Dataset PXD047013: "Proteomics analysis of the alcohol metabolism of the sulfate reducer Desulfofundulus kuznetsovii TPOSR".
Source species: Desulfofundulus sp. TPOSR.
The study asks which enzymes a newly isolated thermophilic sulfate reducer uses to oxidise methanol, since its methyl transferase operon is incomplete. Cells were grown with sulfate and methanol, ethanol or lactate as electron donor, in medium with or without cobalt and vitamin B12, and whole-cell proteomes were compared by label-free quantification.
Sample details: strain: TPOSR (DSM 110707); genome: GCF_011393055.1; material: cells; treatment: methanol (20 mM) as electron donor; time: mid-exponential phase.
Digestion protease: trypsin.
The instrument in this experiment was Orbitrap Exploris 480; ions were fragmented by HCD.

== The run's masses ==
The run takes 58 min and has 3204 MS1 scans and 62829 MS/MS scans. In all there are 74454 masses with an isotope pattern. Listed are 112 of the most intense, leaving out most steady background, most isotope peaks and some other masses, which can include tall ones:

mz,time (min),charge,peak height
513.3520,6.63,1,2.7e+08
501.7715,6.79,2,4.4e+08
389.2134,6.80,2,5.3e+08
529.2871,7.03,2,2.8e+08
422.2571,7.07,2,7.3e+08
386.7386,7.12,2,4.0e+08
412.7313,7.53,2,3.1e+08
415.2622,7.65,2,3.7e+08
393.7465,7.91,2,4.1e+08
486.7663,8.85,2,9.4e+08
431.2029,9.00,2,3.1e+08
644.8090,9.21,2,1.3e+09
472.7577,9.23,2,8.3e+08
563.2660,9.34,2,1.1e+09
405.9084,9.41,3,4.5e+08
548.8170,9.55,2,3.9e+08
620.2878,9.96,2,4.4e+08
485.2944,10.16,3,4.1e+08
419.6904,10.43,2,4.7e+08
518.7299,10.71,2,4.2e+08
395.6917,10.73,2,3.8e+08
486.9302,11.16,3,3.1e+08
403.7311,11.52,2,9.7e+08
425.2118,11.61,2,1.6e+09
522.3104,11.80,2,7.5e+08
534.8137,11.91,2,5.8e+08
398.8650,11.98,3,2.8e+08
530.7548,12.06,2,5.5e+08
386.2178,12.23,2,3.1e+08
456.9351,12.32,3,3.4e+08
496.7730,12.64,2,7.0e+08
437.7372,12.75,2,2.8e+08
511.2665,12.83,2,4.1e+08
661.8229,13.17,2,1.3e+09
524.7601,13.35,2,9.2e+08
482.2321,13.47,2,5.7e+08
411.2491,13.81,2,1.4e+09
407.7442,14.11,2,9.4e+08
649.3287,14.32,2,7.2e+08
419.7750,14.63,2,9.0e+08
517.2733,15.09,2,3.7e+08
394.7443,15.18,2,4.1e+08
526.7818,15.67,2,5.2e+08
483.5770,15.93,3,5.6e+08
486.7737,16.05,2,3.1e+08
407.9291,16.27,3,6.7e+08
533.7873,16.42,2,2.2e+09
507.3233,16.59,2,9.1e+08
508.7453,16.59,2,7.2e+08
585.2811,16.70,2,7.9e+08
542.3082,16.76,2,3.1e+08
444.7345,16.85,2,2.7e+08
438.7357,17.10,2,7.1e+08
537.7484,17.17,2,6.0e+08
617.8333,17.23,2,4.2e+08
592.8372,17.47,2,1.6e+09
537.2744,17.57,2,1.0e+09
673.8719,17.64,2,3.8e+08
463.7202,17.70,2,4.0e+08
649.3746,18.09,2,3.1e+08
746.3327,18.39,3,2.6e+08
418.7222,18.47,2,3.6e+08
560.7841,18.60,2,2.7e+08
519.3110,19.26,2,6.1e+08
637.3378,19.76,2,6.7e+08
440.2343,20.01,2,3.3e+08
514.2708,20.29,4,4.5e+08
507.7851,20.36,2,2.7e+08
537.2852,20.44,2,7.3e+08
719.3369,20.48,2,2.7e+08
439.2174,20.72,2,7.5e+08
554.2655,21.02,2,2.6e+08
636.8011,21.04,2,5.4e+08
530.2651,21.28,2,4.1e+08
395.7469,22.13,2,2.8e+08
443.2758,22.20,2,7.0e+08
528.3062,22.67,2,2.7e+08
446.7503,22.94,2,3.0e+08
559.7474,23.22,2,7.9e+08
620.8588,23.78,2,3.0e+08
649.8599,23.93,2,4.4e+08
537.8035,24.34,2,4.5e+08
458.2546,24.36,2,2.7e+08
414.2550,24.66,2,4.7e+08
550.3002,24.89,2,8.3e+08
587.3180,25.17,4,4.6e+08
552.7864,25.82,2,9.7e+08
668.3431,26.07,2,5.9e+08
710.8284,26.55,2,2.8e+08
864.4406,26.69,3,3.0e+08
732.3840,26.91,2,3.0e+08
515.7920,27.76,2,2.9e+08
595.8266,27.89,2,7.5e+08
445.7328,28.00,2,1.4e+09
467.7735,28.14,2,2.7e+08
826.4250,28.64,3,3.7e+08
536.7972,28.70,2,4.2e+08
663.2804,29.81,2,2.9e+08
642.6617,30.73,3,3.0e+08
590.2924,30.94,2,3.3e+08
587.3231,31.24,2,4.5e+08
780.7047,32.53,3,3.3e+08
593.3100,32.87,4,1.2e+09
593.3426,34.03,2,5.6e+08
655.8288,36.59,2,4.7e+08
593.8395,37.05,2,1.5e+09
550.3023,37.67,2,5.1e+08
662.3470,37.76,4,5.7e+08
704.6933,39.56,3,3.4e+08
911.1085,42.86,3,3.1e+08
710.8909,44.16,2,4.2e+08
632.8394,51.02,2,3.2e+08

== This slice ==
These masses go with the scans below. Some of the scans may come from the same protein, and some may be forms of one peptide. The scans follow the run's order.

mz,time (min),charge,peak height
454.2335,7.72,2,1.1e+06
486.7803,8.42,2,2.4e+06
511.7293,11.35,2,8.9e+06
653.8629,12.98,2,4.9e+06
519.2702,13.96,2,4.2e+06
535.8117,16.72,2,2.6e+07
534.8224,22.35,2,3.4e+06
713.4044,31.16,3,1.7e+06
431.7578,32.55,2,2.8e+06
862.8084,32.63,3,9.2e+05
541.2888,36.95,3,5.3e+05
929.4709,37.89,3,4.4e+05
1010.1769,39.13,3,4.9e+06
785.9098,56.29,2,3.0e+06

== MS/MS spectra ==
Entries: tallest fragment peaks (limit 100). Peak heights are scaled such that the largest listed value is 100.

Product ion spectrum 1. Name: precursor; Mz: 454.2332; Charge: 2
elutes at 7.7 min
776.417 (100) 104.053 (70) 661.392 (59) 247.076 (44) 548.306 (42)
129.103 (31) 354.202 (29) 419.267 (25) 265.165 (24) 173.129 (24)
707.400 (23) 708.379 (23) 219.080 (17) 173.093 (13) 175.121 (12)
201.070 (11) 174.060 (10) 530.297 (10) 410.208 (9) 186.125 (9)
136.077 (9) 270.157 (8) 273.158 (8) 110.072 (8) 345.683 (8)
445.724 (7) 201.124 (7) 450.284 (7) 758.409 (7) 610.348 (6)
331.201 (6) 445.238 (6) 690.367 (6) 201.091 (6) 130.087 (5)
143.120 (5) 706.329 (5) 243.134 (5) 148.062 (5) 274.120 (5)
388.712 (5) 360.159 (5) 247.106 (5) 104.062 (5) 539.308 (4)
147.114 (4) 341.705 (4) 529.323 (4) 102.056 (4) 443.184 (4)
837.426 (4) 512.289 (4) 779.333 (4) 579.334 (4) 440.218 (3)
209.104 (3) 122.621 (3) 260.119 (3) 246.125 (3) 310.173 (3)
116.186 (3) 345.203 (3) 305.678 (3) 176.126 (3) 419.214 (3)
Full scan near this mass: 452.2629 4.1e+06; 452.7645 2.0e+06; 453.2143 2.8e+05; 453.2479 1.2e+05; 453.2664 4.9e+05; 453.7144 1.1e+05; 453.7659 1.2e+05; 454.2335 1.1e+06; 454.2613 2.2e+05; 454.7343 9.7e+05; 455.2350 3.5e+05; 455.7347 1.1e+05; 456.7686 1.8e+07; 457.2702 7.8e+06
Top candidate: MDIESGKK
Reliability: confident, 99%
Next best: n/a
Fragment annotation:
m/z 102.056: immonium E
m/z 104.053: immonium M
m/z 129.103: y1-H2O
m/z 130.087: y1-NH3
m/z 147.114: y1
m/z 186.125: internal-GK
m/z 219.080: a2
m/z 243.134: internal-IE
m/z 247.076: b2
m/z 273.158: internal-SGK
m/z 331.201: y6++
m/z 360.159: b3
m/z 388.712: y7++
m/z 419.267: y4
m/z 445.724: precursor-NH3++
m/z 530.297: y5-H2O
m/z 548.306: y5
m/z 661.392: y6
m/z 758.409: y7-H2O
m/z 776.417: y7

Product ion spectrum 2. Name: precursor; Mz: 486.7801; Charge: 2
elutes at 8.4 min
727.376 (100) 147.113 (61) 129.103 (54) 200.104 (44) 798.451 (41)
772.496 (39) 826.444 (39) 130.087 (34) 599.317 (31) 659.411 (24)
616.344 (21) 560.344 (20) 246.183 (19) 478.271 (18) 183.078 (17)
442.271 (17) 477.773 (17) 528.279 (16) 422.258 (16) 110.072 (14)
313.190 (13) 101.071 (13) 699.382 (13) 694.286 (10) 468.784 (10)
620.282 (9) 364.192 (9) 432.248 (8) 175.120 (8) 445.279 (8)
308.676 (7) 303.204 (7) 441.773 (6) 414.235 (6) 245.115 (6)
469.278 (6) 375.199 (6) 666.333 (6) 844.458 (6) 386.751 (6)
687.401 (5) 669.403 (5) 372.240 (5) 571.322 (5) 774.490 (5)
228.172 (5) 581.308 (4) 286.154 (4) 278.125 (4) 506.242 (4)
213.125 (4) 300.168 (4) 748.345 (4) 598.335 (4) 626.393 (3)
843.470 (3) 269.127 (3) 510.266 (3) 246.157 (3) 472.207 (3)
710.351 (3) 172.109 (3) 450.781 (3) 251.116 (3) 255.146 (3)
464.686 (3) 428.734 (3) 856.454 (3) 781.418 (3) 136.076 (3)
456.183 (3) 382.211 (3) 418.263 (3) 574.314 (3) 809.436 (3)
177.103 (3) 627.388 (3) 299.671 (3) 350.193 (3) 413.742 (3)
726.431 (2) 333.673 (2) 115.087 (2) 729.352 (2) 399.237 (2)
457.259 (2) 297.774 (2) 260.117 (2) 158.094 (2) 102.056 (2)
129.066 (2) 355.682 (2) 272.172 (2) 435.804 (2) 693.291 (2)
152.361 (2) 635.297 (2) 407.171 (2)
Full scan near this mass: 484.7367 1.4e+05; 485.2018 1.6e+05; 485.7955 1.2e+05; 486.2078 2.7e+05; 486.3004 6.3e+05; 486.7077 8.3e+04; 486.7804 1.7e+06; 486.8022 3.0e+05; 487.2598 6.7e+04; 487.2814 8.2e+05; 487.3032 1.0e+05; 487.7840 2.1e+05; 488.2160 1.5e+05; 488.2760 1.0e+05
Top candidate: ERLEAQVK
Reliability: confident, 99%
Next best: n/a
Fragment annotation:
m/z 101.071: immonium Q
m/z 102.056: a1
m/z 129.103: y1-H2O
m/z 130.087: y1-NH3
m/z 147.113: y1
m/z 172.109: internal-AQ-CO
m/z 200.104: internal-AQ
m/z 228.172: y2-H2O
m/z 246.183: y2
m/z 269.127: b2-NH3
m/z 286.154: b2
m/z 355.682: b6-NH3++
m/z 364.192: b6++
m/z 382.211: b3-NH3
m/z 399.237: b3
m/z 413.742: y7-NH3++
m/z 422.258: y7++
m/z 445.279: y4
m/z 477.773: precursor-H2O++
m/z 478.271: precursor-NH3++
m/z 510.266: b4-H2O
m/z 528.279: b4
m/z 571.322: a5
m/z 581.308: b5-H2O
m/z 599.317: b5
m/z 669.403: y6-H2O
m/z 687.401: y6
m/z 699.382: a6
m/z 710.351: b6-NH3
m/z 727.376: b6
m/z 798.451: a7
m/z 826.444: b7

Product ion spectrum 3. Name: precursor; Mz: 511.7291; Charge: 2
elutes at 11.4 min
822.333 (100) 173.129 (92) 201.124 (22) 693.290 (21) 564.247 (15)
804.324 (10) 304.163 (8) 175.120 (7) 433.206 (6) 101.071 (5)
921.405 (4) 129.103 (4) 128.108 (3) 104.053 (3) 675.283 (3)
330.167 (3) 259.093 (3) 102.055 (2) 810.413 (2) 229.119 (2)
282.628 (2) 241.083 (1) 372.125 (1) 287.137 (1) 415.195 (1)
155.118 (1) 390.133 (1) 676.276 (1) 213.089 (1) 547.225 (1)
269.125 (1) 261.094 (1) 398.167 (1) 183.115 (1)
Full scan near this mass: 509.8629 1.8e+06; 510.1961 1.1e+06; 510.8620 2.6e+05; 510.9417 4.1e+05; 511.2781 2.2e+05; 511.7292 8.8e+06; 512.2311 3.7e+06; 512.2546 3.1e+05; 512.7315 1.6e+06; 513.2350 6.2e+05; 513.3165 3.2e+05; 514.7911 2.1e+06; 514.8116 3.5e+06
Top candidate: TVEEMEER
Reliability: confident, 99%
Next best: n/a
Fragment annotation:
m/z 102.055: immonium E
m/z 104.053: immonium M
m/z 173.129: a2
m/z 175.120: y1
m/z 183.115: b2-H2O
m/z 201.124: b2
m/z 229.119: internal-VE
m/z 241.083: internal-EE-H2O
m/z 259.093: internal-EE
m/z 261.094: internal-EM
m/z 282.628: y4++
m/z 287.137: y2-NH3
m/z 304.163: y2
m/z 330.167: b3
m/z 372.125: internal-EEM-H2O
m/z 390.133: internal-EEM
m/z 415.195: y3-H2O
m/z 433.206: y3
m/z 547.225: y4-NH3
m/z 564.247: y4
m/z 675.283: y5-H2O
m/z 693.290: y5
m/z 804.324: y6-H2O
m/z 822.333: y6
m/z 921.405: y7

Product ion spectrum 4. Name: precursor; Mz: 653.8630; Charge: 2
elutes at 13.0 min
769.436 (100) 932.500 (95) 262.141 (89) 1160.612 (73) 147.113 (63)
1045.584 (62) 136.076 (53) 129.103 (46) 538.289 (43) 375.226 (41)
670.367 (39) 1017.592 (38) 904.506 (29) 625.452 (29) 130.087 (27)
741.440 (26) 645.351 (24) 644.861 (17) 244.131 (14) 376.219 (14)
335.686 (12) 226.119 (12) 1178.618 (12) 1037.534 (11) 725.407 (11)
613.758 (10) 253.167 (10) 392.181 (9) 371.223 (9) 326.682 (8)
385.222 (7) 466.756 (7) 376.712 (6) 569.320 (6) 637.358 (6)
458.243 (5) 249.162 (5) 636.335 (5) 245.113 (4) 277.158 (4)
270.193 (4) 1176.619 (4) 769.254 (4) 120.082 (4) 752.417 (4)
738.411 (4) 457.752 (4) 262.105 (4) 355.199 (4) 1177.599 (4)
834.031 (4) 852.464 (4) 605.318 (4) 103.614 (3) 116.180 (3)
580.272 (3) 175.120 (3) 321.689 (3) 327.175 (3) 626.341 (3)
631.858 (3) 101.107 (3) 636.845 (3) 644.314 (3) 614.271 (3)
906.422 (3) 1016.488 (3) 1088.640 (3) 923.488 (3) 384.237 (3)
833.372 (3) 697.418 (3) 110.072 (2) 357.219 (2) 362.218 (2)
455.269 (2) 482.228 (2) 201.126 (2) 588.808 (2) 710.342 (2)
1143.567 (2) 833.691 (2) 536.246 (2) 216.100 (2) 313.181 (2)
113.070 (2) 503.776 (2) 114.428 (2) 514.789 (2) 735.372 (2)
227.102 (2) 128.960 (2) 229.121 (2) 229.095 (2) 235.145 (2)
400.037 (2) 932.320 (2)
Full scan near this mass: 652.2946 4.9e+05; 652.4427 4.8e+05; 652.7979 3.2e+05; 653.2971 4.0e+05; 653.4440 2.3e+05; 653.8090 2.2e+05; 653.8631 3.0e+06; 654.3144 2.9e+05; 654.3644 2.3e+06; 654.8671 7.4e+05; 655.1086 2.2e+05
Top candidate: IRNANTVYLDK
Reliability: confident, 99%
Next best: n/a
Fragment annotation:
m/z 101.107: immonium K
m/z 129.103: y1-H2O
m/z 130.087: y1-NH3
m/z 136.076: immonium Y
m/z 147.113: y1
m/z 201.126: internal-TV
m/z 216.100: internal-NT
m/z 229.121: internal-LD
m/z 244.131: y2-H2O
m/z 245.113: y2-NH3
m/z 249.162: internal-YL-CO
m/z 253.167: b2-NH3
m/z 262.141: y2
m/z 270.193: b2
m/z 277.158: internal-YL
m/z 326.682: b6-H2O++
m/z 327.175: b6-NH3++
m/z 335.686: b6++
m/z 357.219: y3-H2O
m/z 375.226: y3
m/z 376.219: b7-H2O++
m/z 376.712: b7-NH3++
m/z 384.237: b3
m/z 385.222: b7++
m/z 392.181: internal-YLD
m/z 457.752: b8-H2O++
m/z 458.243: b8-NH3++
m/z 466.756: b8++
m/z 538.289: y4
m/z 569.320: b5
m/z 588.808: y10-NH3++
m/z 637.358: y5
m/z 644.861: precursor-H2O++
m/z 645.351: precursor-NH3++
m/z 670.367: b6
m/z 738.411: y6
m/z 741.440: a7
m/z 769.436: b7
m/z 904.506: a8
m/z 923.488: y8
m/z 932.500: b8
m/z 1017.592: a9
m/z 1037.534: y9
m/z 1045.584: b9
m/z 1160.612: b10

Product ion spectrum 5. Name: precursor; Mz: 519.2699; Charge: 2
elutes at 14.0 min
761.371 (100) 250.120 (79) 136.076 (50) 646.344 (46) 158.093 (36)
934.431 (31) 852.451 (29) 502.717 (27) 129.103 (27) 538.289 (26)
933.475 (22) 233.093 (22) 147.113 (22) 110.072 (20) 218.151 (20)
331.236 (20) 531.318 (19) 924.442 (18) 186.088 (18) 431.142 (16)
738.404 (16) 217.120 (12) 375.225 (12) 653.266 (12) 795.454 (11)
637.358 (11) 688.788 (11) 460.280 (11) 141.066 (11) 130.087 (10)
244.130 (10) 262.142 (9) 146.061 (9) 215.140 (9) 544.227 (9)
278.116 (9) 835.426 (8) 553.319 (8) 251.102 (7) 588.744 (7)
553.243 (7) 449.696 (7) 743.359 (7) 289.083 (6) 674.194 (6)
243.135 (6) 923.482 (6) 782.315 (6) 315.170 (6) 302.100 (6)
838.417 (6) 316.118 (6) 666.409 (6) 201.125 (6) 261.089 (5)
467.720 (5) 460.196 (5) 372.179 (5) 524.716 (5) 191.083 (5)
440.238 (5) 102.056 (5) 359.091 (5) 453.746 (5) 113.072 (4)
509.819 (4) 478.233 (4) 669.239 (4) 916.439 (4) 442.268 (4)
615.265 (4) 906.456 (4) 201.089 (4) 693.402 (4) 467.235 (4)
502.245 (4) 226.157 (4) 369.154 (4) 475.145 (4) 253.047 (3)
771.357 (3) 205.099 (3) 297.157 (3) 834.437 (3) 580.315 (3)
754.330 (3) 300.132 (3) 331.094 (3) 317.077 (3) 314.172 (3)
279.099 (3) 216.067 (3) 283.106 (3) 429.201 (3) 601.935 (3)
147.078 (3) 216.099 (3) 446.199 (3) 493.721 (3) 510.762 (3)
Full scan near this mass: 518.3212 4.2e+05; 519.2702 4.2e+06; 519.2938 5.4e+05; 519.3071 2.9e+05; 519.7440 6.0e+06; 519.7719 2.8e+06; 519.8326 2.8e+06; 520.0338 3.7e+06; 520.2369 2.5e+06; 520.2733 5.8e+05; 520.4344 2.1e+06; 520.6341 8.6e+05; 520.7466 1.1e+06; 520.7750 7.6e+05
Compared with scan 4, the neutral mass is about 269.19 Da lighter. Recurring here: that scan's y1, y2, y3, y4, y5, y6 and y8. Shifted by that mass: scan 4's b5 to 300.132 (b3 here).
Top candidate: NANTVYLDK
Reliability: confident, 99%
Next best: n/a
Fragment annotation:
m/z 129.103: y1-H2O
m/z 130.087: y1-NH3
m/z 136.076: immonium Y
m/z 147.113: y1
m/z 158.093: a2
m/z 186.088: b2
m/z 244.130: y2-H2O
m/z 262.142: y2
m/z 283.106: b3-NH3
m/z 297.157: internal-NTV-H2O
m/z 300.132: b3
m/z 315.170: internal-NTV
m/z 375.225: y3
m/z 478.233: internal-NTVY
m/z 538.289: y4
m/z 637.358: y5
m/z 738.404: y6
m/z 834.437: y7-H2O
m/z 835.426: y7-NH3
m/z 852.451: y7
m/z 906.456: y8-NH3
m/z 923.482: y8
Probable co-eluting peptide: NYDDAELAK (2+), giving y2 218.151, b2 278.116, y3 331.236, y4 460.280, y5 531.318, y6 646.344, y7 761.371, y8 924.442

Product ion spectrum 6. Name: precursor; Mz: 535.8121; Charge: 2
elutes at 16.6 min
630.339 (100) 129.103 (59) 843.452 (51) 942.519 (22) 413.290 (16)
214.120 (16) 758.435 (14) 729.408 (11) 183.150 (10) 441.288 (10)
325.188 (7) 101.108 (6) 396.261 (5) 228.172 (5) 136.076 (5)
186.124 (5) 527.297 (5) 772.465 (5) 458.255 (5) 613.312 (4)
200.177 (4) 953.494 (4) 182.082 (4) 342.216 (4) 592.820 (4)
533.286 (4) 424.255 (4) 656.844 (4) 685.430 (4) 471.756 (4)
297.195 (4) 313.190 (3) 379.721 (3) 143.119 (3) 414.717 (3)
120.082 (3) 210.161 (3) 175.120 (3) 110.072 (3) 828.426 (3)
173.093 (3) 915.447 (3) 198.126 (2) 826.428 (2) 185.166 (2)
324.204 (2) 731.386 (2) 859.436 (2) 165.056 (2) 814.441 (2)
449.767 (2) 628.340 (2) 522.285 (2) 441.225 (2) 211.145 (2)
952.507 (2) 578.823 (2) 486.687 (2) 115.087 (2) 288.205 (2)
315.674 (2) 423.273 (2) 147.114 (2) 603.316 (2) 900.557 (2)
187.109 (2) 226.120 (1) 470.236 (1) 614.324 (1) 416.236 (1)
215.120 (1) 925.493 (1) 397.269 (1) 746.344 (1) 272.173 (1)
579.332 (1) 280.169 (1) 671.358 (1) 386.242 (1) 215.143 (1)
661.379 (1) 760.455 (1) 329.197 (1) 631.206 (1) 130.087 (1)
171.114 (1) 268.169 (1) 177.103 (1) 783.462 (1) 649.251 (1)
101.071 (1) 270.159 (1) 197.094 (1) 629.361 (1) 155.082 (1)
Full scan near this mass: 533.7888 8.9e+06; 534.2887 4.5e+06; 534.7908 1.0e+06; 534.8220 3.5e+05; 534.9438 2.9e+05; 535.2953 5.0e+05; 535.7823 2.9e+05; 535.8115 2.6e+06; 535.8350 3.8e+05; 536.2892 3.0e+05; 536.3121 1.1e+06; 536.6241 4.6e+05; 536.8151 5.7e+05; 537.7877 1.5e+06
Top candidate: KVNVPGFRPG
Reliability: confident, 99%
Next best: n/a
Fragment annotation:
m/z 101.108: a1
m/z 120.082: immonium F
m/z 155.082: y2-H2O
m/z 173.093: y2
m/z 186.124: internal-VN-CO
m/z 200.177: a2
m/z 210.161: b2-H2O
m/z 211.145: b2-NH3
m/z 214.120: internal-VN
m/z 228.172: b2
m/z 313.190: internal-VNV
m/z 315.674: y6++
m/z 324.204: b3-H2O
m/z 325.188: b3-NH3
m/z 329.197: y3
m/z 342.216: b3
m/z 413.290: a4
m/z 423.273: b4-H2O
m/z 424.255: b4-NH3
m/z 441.288: b4
m/z 449.767: b8++
m/z 458.255: y4-H2O
m/z 527.297: precursor-NH3++
m/z 533.286: y5
m/z 613.312: y6-NH3
m/z 630.339: y6
m/z 729.408: y7
m/z 826.428: y8-NH3
m/z 843.452: y8
m/z 925.493: y9-NH3
m/z 942.519: y9

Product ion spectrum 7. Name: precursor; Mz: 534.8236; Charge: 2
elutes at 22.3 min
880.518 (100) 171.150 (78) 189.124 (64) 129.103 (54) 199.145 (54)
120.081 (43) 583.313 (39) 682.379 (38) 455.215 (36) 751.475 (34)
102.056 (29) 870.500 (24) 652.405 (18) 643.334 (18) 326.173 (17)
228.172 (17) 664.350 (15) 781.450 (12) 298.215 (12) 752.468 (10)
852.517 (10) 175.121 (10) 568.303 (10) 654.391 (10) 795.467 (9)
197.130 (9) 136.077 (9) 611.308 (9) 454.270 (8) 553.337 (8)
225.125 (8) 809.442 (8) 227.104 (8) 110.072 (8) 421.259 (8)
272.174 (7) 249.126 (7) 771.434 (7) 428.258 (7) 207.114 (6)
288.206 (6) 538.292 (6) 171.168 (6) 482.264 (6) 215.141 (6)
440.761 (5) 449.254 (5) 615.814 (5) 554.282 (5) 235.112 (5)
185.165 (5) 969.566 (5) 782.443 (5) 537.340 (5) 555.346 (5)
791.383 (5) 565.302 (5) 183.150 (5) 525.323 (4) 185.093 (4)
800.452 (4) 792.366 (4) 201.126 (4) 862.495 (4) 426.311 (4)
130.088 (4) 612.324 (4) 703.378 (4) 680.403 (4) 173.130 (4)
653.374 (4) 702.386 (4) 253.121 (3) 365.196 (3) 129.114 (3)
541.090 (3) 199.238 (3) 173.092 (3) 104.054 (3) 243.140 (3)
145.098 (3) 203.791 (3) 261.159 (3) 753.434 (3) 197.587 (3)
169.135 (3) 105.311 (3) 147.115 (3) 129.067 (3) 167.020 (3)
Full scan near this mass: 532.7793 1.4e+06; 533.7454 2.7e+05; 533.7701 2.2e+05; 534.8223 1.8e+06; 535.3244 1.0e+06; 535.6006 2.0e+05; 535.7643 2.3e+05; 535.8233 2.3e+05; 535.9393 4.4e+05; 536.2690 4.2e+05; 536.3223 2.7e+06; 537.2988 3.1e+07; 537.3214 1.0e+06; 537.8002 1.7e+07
Top candidate: VVVKPEVELG
Reliability: confident, 99%
Next best: n/a
Fragment annotation:
m/z 102.056: immonium E
m/z 171.150: a2
m/z 189.124: y2
m/z 199.145: b2
m/z 298.215: b3
m/z 326.173: internal-PEV
m/z 426.311: b4
m/z 440.761: b8++
m/z 454.270: internal-VKPE
m/z 455.215: internal-PEVE
m/z 568.303: internal-PEVEL
m/z 643.334: y6
m/z 652.405: b6
m/z 751.475: b7
m/z 771.434: y7
m/z 870.500: y8
m/z 880.518: b8
m/z 969.566: y9

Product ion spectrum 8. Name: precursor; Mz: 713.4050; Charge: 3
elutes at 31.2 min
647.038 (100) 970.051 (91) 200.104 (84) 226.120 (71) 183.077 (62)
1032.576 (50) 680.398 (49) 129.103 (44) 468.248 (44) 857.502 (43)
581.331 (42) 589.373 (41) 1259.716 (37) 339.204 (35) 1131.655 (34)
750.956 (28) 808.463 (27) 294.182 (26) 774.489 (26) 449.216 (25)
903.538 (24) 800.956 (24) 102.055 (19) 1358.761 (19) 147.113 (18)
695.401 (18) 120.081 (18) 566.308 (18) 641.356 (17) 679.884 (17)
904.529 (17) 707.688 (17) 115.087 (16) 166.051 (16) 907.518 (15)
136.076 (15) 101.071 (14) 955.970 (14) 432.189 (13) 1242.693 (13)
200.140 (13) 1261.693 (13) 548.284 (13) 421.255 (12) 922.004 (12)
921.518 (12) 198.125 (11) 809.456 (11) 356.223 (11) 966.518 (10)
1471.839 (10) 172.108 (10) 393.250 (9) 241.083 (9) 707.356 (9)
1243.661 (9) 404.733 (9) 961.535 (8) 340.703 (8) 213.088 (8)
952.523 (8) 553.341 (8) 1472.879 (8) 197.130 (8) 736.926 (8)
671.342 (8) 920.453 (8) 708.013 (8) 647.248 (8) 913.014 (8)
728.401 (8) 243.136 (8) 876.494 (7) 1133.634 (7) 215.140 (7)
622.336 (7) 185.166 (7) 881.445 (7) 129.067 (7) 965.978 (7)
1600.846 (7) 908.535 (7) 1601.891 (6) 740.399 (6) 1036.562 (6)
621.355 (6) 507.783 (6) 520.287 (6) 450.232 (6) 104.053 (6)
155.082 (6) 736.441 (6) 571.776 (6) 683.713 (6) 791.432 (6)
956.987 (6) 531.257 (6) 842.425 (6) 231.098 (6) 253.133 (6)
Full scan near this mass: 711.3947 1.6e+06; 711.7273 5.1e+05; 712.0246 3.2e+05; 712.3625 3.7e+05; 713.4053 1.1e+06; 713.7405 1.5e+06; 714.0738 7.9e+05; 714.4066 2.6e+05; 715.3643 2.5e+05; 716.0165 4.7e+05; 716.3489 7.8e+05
Top candidate: AQPQLELVQVEEGKPVVFK
Reliability: confident, 99%
Next best: n/a
Fragment annotation:
m/z 101.071: immonium Q
m/z 102.055: immonium E
m/z 120.081: immonium F
m/z 129.103: y1-H2O
m/z 147.113: y1
m/z 172.108: a2
m/z 183.077: b2-NH3
m/z 197.130: y3++
m/z 198.125: internal-QP-CO
m/z 200.104: b2
m/z 215.140: internal-LE-CO
m/z 226.120: internal-QP
m/z 243.136: internal-LE
m/z 294.182: y2
m/z 339.204: internal-PQL
m/z 393.250: y3
m/z 468.248: internal-PQLE
m/z 507.783: y9-H2O++
m/z 520.287: b5-H2O
m/z 581.331: internal-PQLEL
m/z 589.373: y5
m/z 621.355: y11-H2O++
m/z 647.038: y17+++
m/z 679.884: y12++
m/z 680.398: internal-PQLELV
m/z 736.441: y13++
m/z 774.489: y7
m/z 800.956: y14++
m/z 857.502: y15++
m/z 903.538: y8
m/z 913.014: y16-NH3++
m/z 921.518: y16++
m/z 961.535: y17-NH3++
m/z 970.051: y17++
m/z 1032.576: y9
m/z 1131.655: y10
m/z 1242.693: y11-NH3
m/z 1259.716: y11
m/z 1358.761: y12
m/z 1471.839: y13

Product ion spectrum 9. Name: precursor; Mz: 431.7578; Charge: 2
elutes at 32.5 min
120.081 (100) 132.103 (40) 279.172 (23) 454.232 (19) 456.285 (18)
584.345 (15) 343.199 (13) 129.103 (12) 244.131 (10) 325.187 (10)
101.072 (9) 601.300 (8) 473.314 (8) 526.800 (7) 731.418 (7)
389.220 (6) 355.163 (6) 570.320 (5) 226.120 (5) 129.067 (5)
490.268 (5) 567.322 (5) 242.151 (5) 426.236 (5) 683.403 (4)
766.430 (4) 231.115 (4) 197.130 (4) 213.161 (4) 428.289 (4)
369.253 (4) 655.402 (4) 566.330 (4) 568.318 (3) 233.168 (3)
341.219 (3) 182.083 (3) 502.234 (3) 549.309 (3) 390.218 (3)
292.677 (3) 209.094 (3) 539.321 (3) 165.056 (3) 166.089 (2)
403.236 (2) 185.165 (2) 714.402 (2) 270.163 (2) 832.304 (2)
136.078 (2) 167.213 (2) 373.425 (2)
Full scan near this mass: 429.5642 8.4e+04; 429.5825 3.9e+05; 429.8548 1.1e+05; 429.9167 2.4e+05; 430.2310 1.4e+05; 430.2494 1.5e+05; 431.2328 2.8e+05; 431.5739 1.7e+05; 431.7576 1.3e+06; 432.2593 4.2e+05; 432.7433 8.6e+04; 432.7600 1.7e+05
Top candidate: DKVIQFL
Reliability: probable, 95%
Next best: n/a
Fragment annotation:
m/z 101.072: immonium Q
m/z 120.081: immonium F
m/z 132.103: y1
m/z 185.165: internal-VI-CO
m/z 213.161: internal-VI
m/z 226.120: b2-H2O
m/z 242.151: internal-IQ
m/z 244.131: b2
m/z 279.172: y2
m/z 292.677: b5++
m/z 325.187: b3-H2O
m/z 341.219: internal-VIQ
m/z 343.199: b3
m/z 389.220: y3-H2O
m/z 428.289: a4
m/z 456.285: b4
m/z 566.330: b5-H2O
m/z 567.322: b5-NH3
m/z 584.345: b5
m/z 731.418: b6

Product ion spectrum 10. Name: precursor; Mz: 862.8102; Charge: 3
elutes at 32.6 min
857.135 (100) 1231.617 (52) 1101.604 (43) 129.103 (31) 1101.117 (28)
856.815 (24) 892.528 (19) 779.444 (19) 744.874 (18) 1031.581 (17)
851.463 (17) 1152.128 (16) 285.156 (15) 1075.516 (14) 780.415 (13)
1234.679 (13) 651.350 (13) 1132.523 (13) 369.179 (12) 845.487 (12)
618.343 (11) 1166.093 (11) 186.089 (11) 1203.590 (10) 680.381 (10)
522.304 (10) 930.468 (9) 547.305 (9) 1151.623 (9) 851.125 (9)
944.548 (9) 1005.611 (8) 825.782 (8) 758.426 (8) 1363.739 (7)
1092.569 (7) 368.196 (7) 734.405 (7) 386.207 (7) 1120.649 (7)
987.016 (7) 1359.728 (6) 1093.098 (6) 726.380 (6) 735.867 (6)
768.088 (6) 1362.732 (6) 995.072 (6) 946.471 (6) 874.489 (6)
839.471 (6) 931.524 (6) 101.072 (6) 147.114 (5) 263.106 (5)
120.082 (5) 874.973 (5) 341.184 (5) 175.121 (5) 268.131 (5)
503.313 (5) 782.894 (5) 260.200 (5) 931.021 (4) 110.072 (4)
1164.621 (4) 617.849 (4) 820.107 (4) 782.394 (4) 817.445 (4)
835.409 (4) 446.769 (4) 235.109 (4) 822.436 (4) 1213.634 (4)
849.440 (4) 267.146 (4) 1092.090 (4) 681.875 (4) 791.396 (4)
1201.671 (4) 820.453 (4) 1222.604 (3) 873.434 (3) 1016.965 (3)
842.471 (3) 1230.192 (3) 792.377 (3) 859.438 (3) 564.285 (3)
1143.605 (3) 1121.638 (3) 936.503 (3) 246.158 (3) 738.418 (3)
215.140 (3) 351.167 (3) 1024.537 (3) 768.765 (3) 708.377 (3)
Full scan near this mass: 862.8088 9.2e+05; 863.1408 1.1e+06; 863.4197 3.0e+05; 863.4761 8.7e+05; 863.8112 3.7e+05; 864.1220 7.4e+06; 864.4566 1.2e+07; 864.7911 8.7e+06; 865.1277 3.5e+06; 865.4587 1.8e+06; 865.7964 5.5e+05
Top candidate: QGVTPDKLNGTIQNDILKEYIAR
Reliability: confident, 99%
Next best: n/a
Fragment annotation:
m/z 101.072: a1
m/z 175.121: y1
m/z 186.089: b2
m/z 215.140: internal-TI
m/z 246.158: y2
m/z 267.146: b3-H2O
m/z 268.131: b3-NH3
m/z 285.156: b3
m/z 341.184: internal-PDK
m/z 368.196: b4-H2O
m/z 369.179: b4-NH3
m/z 386.207: b4
m/z 446.769: y7++
m/z 503.313: y8++
m/z 522.304: y4
m/z 617.849: y10++
m/z 651.350: y5
m/z 681.875: y11++
m/z 708.377: b7-H2O
m/z 726.380: b7
m/z 738.418: y12++
m/z 768.088: y20+++
m/z 779.444: y6
m/z 780.415: y13-NH3++
m/z 782.394: b15-H2O++
m/z 782.894: b15-NH3++
m/z 791.396: b15++
m/z 817.445: y14++
m/z 822.436: b8-NH3
m/z 839.471: b8
m/z 856.815: precursor-H2O+++
m/z 857.135: precursor-NH3+++
m/z 874.489: y15++
m/z 892.528: y7
m/z 931.021: y16++
m/z 931.524: y16++ iso1
m/z 995.072: y17++
m/z 1005.611: y8
m/z 1024.537: b19-NH3++
m/z 1092.090: y19-H2O++
m/z 1092.569: y19-NH3++
m/z 1101.117: y19++
m/z 1120.649: y9
m/z 1151.623: y20++
m/z 1152.128: y20++ iso1
m/z 1234.679: y10
m/z 1362.732: y11
m/z 1363.739: y11 iso1

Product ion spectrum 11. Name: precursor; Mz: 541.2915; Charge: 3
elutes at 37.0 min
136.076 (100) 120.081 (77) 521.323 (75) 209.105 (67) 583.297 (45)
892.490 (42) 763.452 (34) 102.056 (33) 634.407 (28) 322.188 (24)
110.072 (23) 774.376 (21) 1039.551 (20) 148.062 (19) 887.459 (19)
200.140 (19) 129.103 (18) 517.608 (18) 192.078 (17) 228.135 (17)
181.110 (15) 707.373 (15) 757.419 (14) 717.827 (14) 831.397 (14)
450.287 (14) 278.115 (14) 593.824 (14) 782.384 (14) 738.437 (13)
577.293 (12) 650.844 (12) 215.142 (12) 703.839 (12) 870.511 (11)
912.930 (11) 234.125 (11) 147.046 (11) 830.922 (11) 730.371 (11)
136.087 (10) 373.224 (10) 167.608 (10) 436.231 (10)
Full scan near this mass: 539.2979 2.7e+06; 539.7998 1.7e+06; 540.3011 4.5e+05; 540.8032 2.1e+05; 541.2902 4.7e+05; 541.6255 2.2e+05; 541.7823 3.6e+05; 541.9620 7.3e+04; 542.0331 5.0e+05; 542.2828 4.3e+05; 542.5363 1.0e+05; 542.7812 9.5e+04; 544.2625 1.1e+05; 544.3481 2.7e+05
Top candidate: AHLNFFEEIAKFR
Reliability: confident, 99%
Next best: n/a
Fragment annotation:
m/z 102.056: immonium E
m/z 110.072: immonium H
m/z 120.081: immonium F
m/z 181.110: a2
m/z 200.140: internal-AK
m/z 209.105: b2
m/z 228.135: internal-LN
m/z 322.188: b3
m/z 373.224: y6-H2O++
m/z 436.231: b4
m/z 450.287: y3
m/z 517.608: y12+++
m/z 521.323: y4
m/z 583.297: b5
m/z 593.824: y9++
m/z 634.407: y5
m/z 650.844: b11++
m/z 707.373: y11++
m/z 730.371: b6
m/z 763.452: y6
m/z 892.490: y7
m/z 1039.551: y8

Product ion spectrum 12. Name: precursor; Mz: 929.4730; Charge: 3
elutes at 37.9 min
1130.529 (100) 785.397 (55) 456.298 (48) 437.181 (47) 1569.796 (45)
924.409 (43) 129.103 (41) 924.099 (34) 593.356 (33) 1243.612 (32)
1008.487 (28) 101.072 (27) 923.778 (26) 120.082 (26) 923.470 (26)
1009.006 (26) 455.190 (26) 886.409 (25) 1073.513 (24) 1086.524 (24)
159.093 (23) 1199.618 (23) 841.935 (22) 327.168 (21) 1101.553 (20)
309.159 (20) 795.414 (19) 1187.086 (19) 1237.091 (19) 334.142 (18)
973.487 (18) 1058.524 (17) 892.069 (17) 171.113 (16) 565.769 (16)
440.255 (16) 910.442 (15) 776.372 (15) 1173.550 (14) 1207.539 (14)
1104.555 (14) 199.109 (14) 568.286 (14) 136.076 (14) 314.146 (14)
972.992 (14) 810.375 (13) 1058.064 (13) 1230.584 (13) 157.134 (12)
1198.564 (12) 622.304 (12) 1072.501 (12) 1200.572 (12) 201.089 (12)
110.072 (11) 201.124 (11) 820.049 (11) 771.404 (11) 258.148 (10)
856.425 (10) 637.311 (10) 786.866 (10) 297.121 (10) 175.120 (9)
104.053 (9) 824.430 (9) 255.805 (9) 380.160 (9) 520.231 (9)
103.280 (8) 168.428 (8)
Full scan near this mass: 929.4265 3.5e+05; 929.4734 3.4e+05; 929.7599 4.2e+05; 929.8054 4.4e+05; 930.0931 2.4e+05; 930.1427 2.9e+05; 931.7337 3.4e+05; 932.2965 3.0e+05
Top candidate: QGQTGLSVAFDLPTQIGYDSDHPLAR
Reliability: confident, 99%
Next best: n/a
Fragment annotation:
m/z 101.072: a1
m/z 110.072: immonium H
m/z 120.082: immonium F
m/z 136.076: immonium Y
m/z 171.113: internal-GL
m/z 175.120: y1
m/z 199.109: internal-PT
m/z 201.124: internal-LS
m/z 258.148: internal-GLS
m/z 297.121: b3-NH3
m/z 309.159: internal-PTQ-H2O
m/z 314.146: b3
m/z 327.168: internal-PTQ
m/z 334.142: internal-AFD
m/z 437.181: internal-SDHP
m/z 440.255: internal-LPTQ
m/z 455.190: b5-NH3
m/z 456.298: y4
m/z 565.769: y10++
m/z 568.286: b6-NH3
m/z 593.356: y5
m/z 622.304: y11++
m/z 771.404: b8
m/z 776.372: y14-H2O++
m/z 785.397: y14++
m/z 795.414: y7
m/z 824.430: b9-H2O
m/z 841.935: y15++
m/z 910.442: y8
m/z 923.470: precursor-H2O+++
m/z 923.778: precursor-NH3+++
m/z 972.992: y17++
m/z 973.487: y17++ iso1
m/z 1008.487: y18++
m/z 1073.513: y9
m/z 1086.524: b11-H2O
m/z 1101.553: y20++
m/z 1104.555: b11
m/z 1130.529: y10
m/z 1199.618: b12-H2O
m/z 1243.612: y11
m/z 1569.796: y14

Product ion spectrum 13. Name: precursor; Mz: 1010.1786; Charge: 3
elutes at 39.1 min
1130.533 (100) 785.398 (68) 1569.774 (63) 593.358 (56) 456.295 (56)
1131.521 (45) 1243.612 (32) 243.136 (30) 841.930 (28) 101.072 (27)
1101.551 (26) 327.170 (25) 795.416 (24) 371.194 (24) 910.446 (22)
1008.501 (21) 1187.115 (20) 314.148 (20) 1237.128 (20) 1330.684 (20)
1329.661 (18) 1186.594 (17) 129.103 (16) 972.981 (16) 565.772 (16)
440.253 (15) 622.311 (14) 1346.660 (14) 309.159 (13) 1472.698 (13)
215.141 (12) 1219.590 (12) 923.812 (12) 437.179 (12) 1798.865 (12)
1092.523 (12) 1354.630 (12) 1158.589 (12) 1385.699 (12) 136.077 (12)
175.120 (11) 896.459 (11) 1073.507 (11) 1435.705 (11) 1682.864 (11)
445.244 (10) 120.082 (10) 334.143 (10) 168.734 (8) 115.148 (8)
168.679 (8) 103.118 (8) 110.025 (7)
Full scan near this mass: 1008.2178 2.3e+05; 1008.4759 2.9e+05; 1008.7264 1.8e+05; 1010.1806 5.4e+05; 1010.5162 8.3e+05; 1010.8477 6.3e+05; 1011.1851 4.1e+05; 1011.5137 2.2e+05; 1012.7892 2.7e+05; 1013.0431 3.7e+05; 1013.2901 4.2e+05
Against scan 12, this peptide measures about 242.12 Da heavier. Recurring here: that scan's y11, y11++, y14, y14++, y15++, y17++, y18++ and y20++. Shifted by that mass: scan 12's b11 to 1346.660 (b13 here).
Top candidate: LEQGQTGLSVAFDLPTQIGYDSDHPLAR
Reliability: confident, 99%
Next best: n/a
Fragment annotation:
m/z 101.072: immonium Q
m/z 120.082: immonium F
m/z 136.077: immonium Y
m/z 175.120: y1
m/z 215.141: a2
m/z 243.136: b2
m/z 309.159: internal-PTQ-H2O
m/z 314.148: internal-QGQ
m/z 327.170: internal-PTQ
m/z 334.143: internal-AFD
m/z 371.194: b3
m/z 437.179: internal-SDHP
m/z 440.253: internal-LPTQ
m/z 456.295: y4
m/z 565.772: y10++
m/z 593.358: y5
m/z 622.311: y11++
m/z 785.398: y14++
m/z 795.416: y7
m/z 841.930: y15++
m/z 896.459: b9-H2O
m/z 910.446: y8
m/z 972.981: y17++
m/z 1008.501: y18++
m/z 1073.507: y9
m/z 1101.551: y20++
m/z 1130.533: y10
m/z 1186.594: y22++
m/z 1237.128: y23++
m/z 1243.612: y11
m/z 1329.661: y25++
m/z 1346.660: b13
m/z 1354.630: y12-NH3
m/z 1569.774: y14
m/z 1682.864: y15

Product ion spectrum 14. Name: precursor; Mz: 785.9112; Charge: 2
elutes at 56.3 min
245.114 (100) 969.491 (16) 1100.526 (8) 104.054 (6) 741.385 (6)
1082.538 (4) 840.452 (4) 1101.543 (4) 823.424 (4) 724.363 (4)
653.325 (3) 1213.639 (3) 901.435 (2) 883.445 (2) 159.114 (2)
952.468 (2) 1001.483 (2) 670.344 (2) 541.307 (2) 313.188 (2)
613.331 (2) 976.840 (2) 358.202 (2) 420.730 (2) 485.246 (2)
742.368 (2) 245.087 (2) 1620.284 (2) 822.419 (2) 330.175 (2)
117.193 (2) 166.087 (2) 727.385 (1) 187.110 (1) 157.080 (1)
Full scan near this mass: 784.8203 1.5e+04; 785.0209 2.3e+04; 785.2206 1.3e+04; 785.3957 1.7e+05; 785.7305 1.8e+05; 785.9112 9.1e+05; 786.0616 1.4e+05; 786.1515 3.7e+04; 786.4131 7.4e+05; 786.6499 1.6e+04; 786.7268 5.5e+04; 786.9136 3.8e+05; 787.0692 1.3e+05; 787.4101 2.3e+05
Top candidate: QALLDEAVEMLIPE
Reliability: confident, 99%
Next best: n/a
Fragment annotation:
m/z 104.054: immonium M
m/z 245.114: y2
m/z 313.188: b3
m/z 358.202: y3
m/z 541.307: b5
m/z 653.325: b6-NH3
m/z 670.344: b6
m/z 724.363: b7-NH3
m/z 741.385: b7
m/z 823.424: b8-NH3
m/z 840.452: b8
m/z 952.468: b9-NH3
m/z 969.491: b9
m/z 1082.538: b10-H2O
m/z 1100.526: b10

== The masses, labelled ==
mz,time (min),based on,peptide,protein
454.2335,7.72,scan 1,MDIESGKK,methylmalonyl-CoA mutase (A0A1M6BJS7)
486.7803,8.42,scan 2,ERLEAQVK,methylmalonyl-CoA mutase (A0A1M6BJS7)
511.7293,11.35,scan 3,TVEEMEER,tig
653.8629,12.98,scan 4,IRNANTVYLDK,rpsH
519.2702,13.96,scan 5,NANTVYLDK,rpsH
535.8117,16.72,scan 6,KVNVPGFRPG,tig
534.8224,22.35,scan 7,VVVKPEVELG,tig
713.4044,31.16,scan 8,AQPQLELVQVEEGKPVVFK,tig
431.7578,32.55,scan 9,DKVIQFL,tig
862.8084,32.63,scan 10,QGVTPDKLNGTIQNDILKEYIAR,methylmalonyl-CoA mutase (A0A1M6BJS7)
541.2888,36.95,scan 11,AHLNFFEEIAKFR,methylmalonyl-CoA mutase (A0A1M6BJS7)
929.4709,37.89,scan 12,QGQTGLSVAFDLPTQIGYDSDHPLAR,methylmalonyl-CoA mutase (A0A1M6BJS7)
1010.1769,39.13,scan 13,LEQGQTGLSVAFDLPTQIGYDSDHPLAR,methylmalonyl-CoA mutase (A0A1M6BJS7)
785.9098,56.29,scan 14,QALLDEAVEMLIPE,tig

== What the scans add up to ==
- Scans 1, 2, 10, 11, 12 and 13: 6 peptides of methylmalonyl-CoA mutase (SAMN02745219_00420, A0A1M6BJS7, Desulfofundulus thermosubterraneus). These scans cover residues 19-26, 105-132, 184-206, 289-301 and 453-460 of its 556 residues.
- Scans 3, 6, 7, 8, 9 and 14: 6 peptides of Trigger factor (tig, A0A1M6IYP4, Desulfofundulus thermosubterraneus). These scans cover residues 38-47, 61-74, 89-107, 110-119, 340-347 and 416-422 of its 438 residues.
- Scans 4 and 5: 2 peptides of Small ribosomal subunit protein uS8 (rpsH, A0A1M6G948, Desulfofundulus thermosubterraneus). These scans cover residues 14-24 of its 132 residues.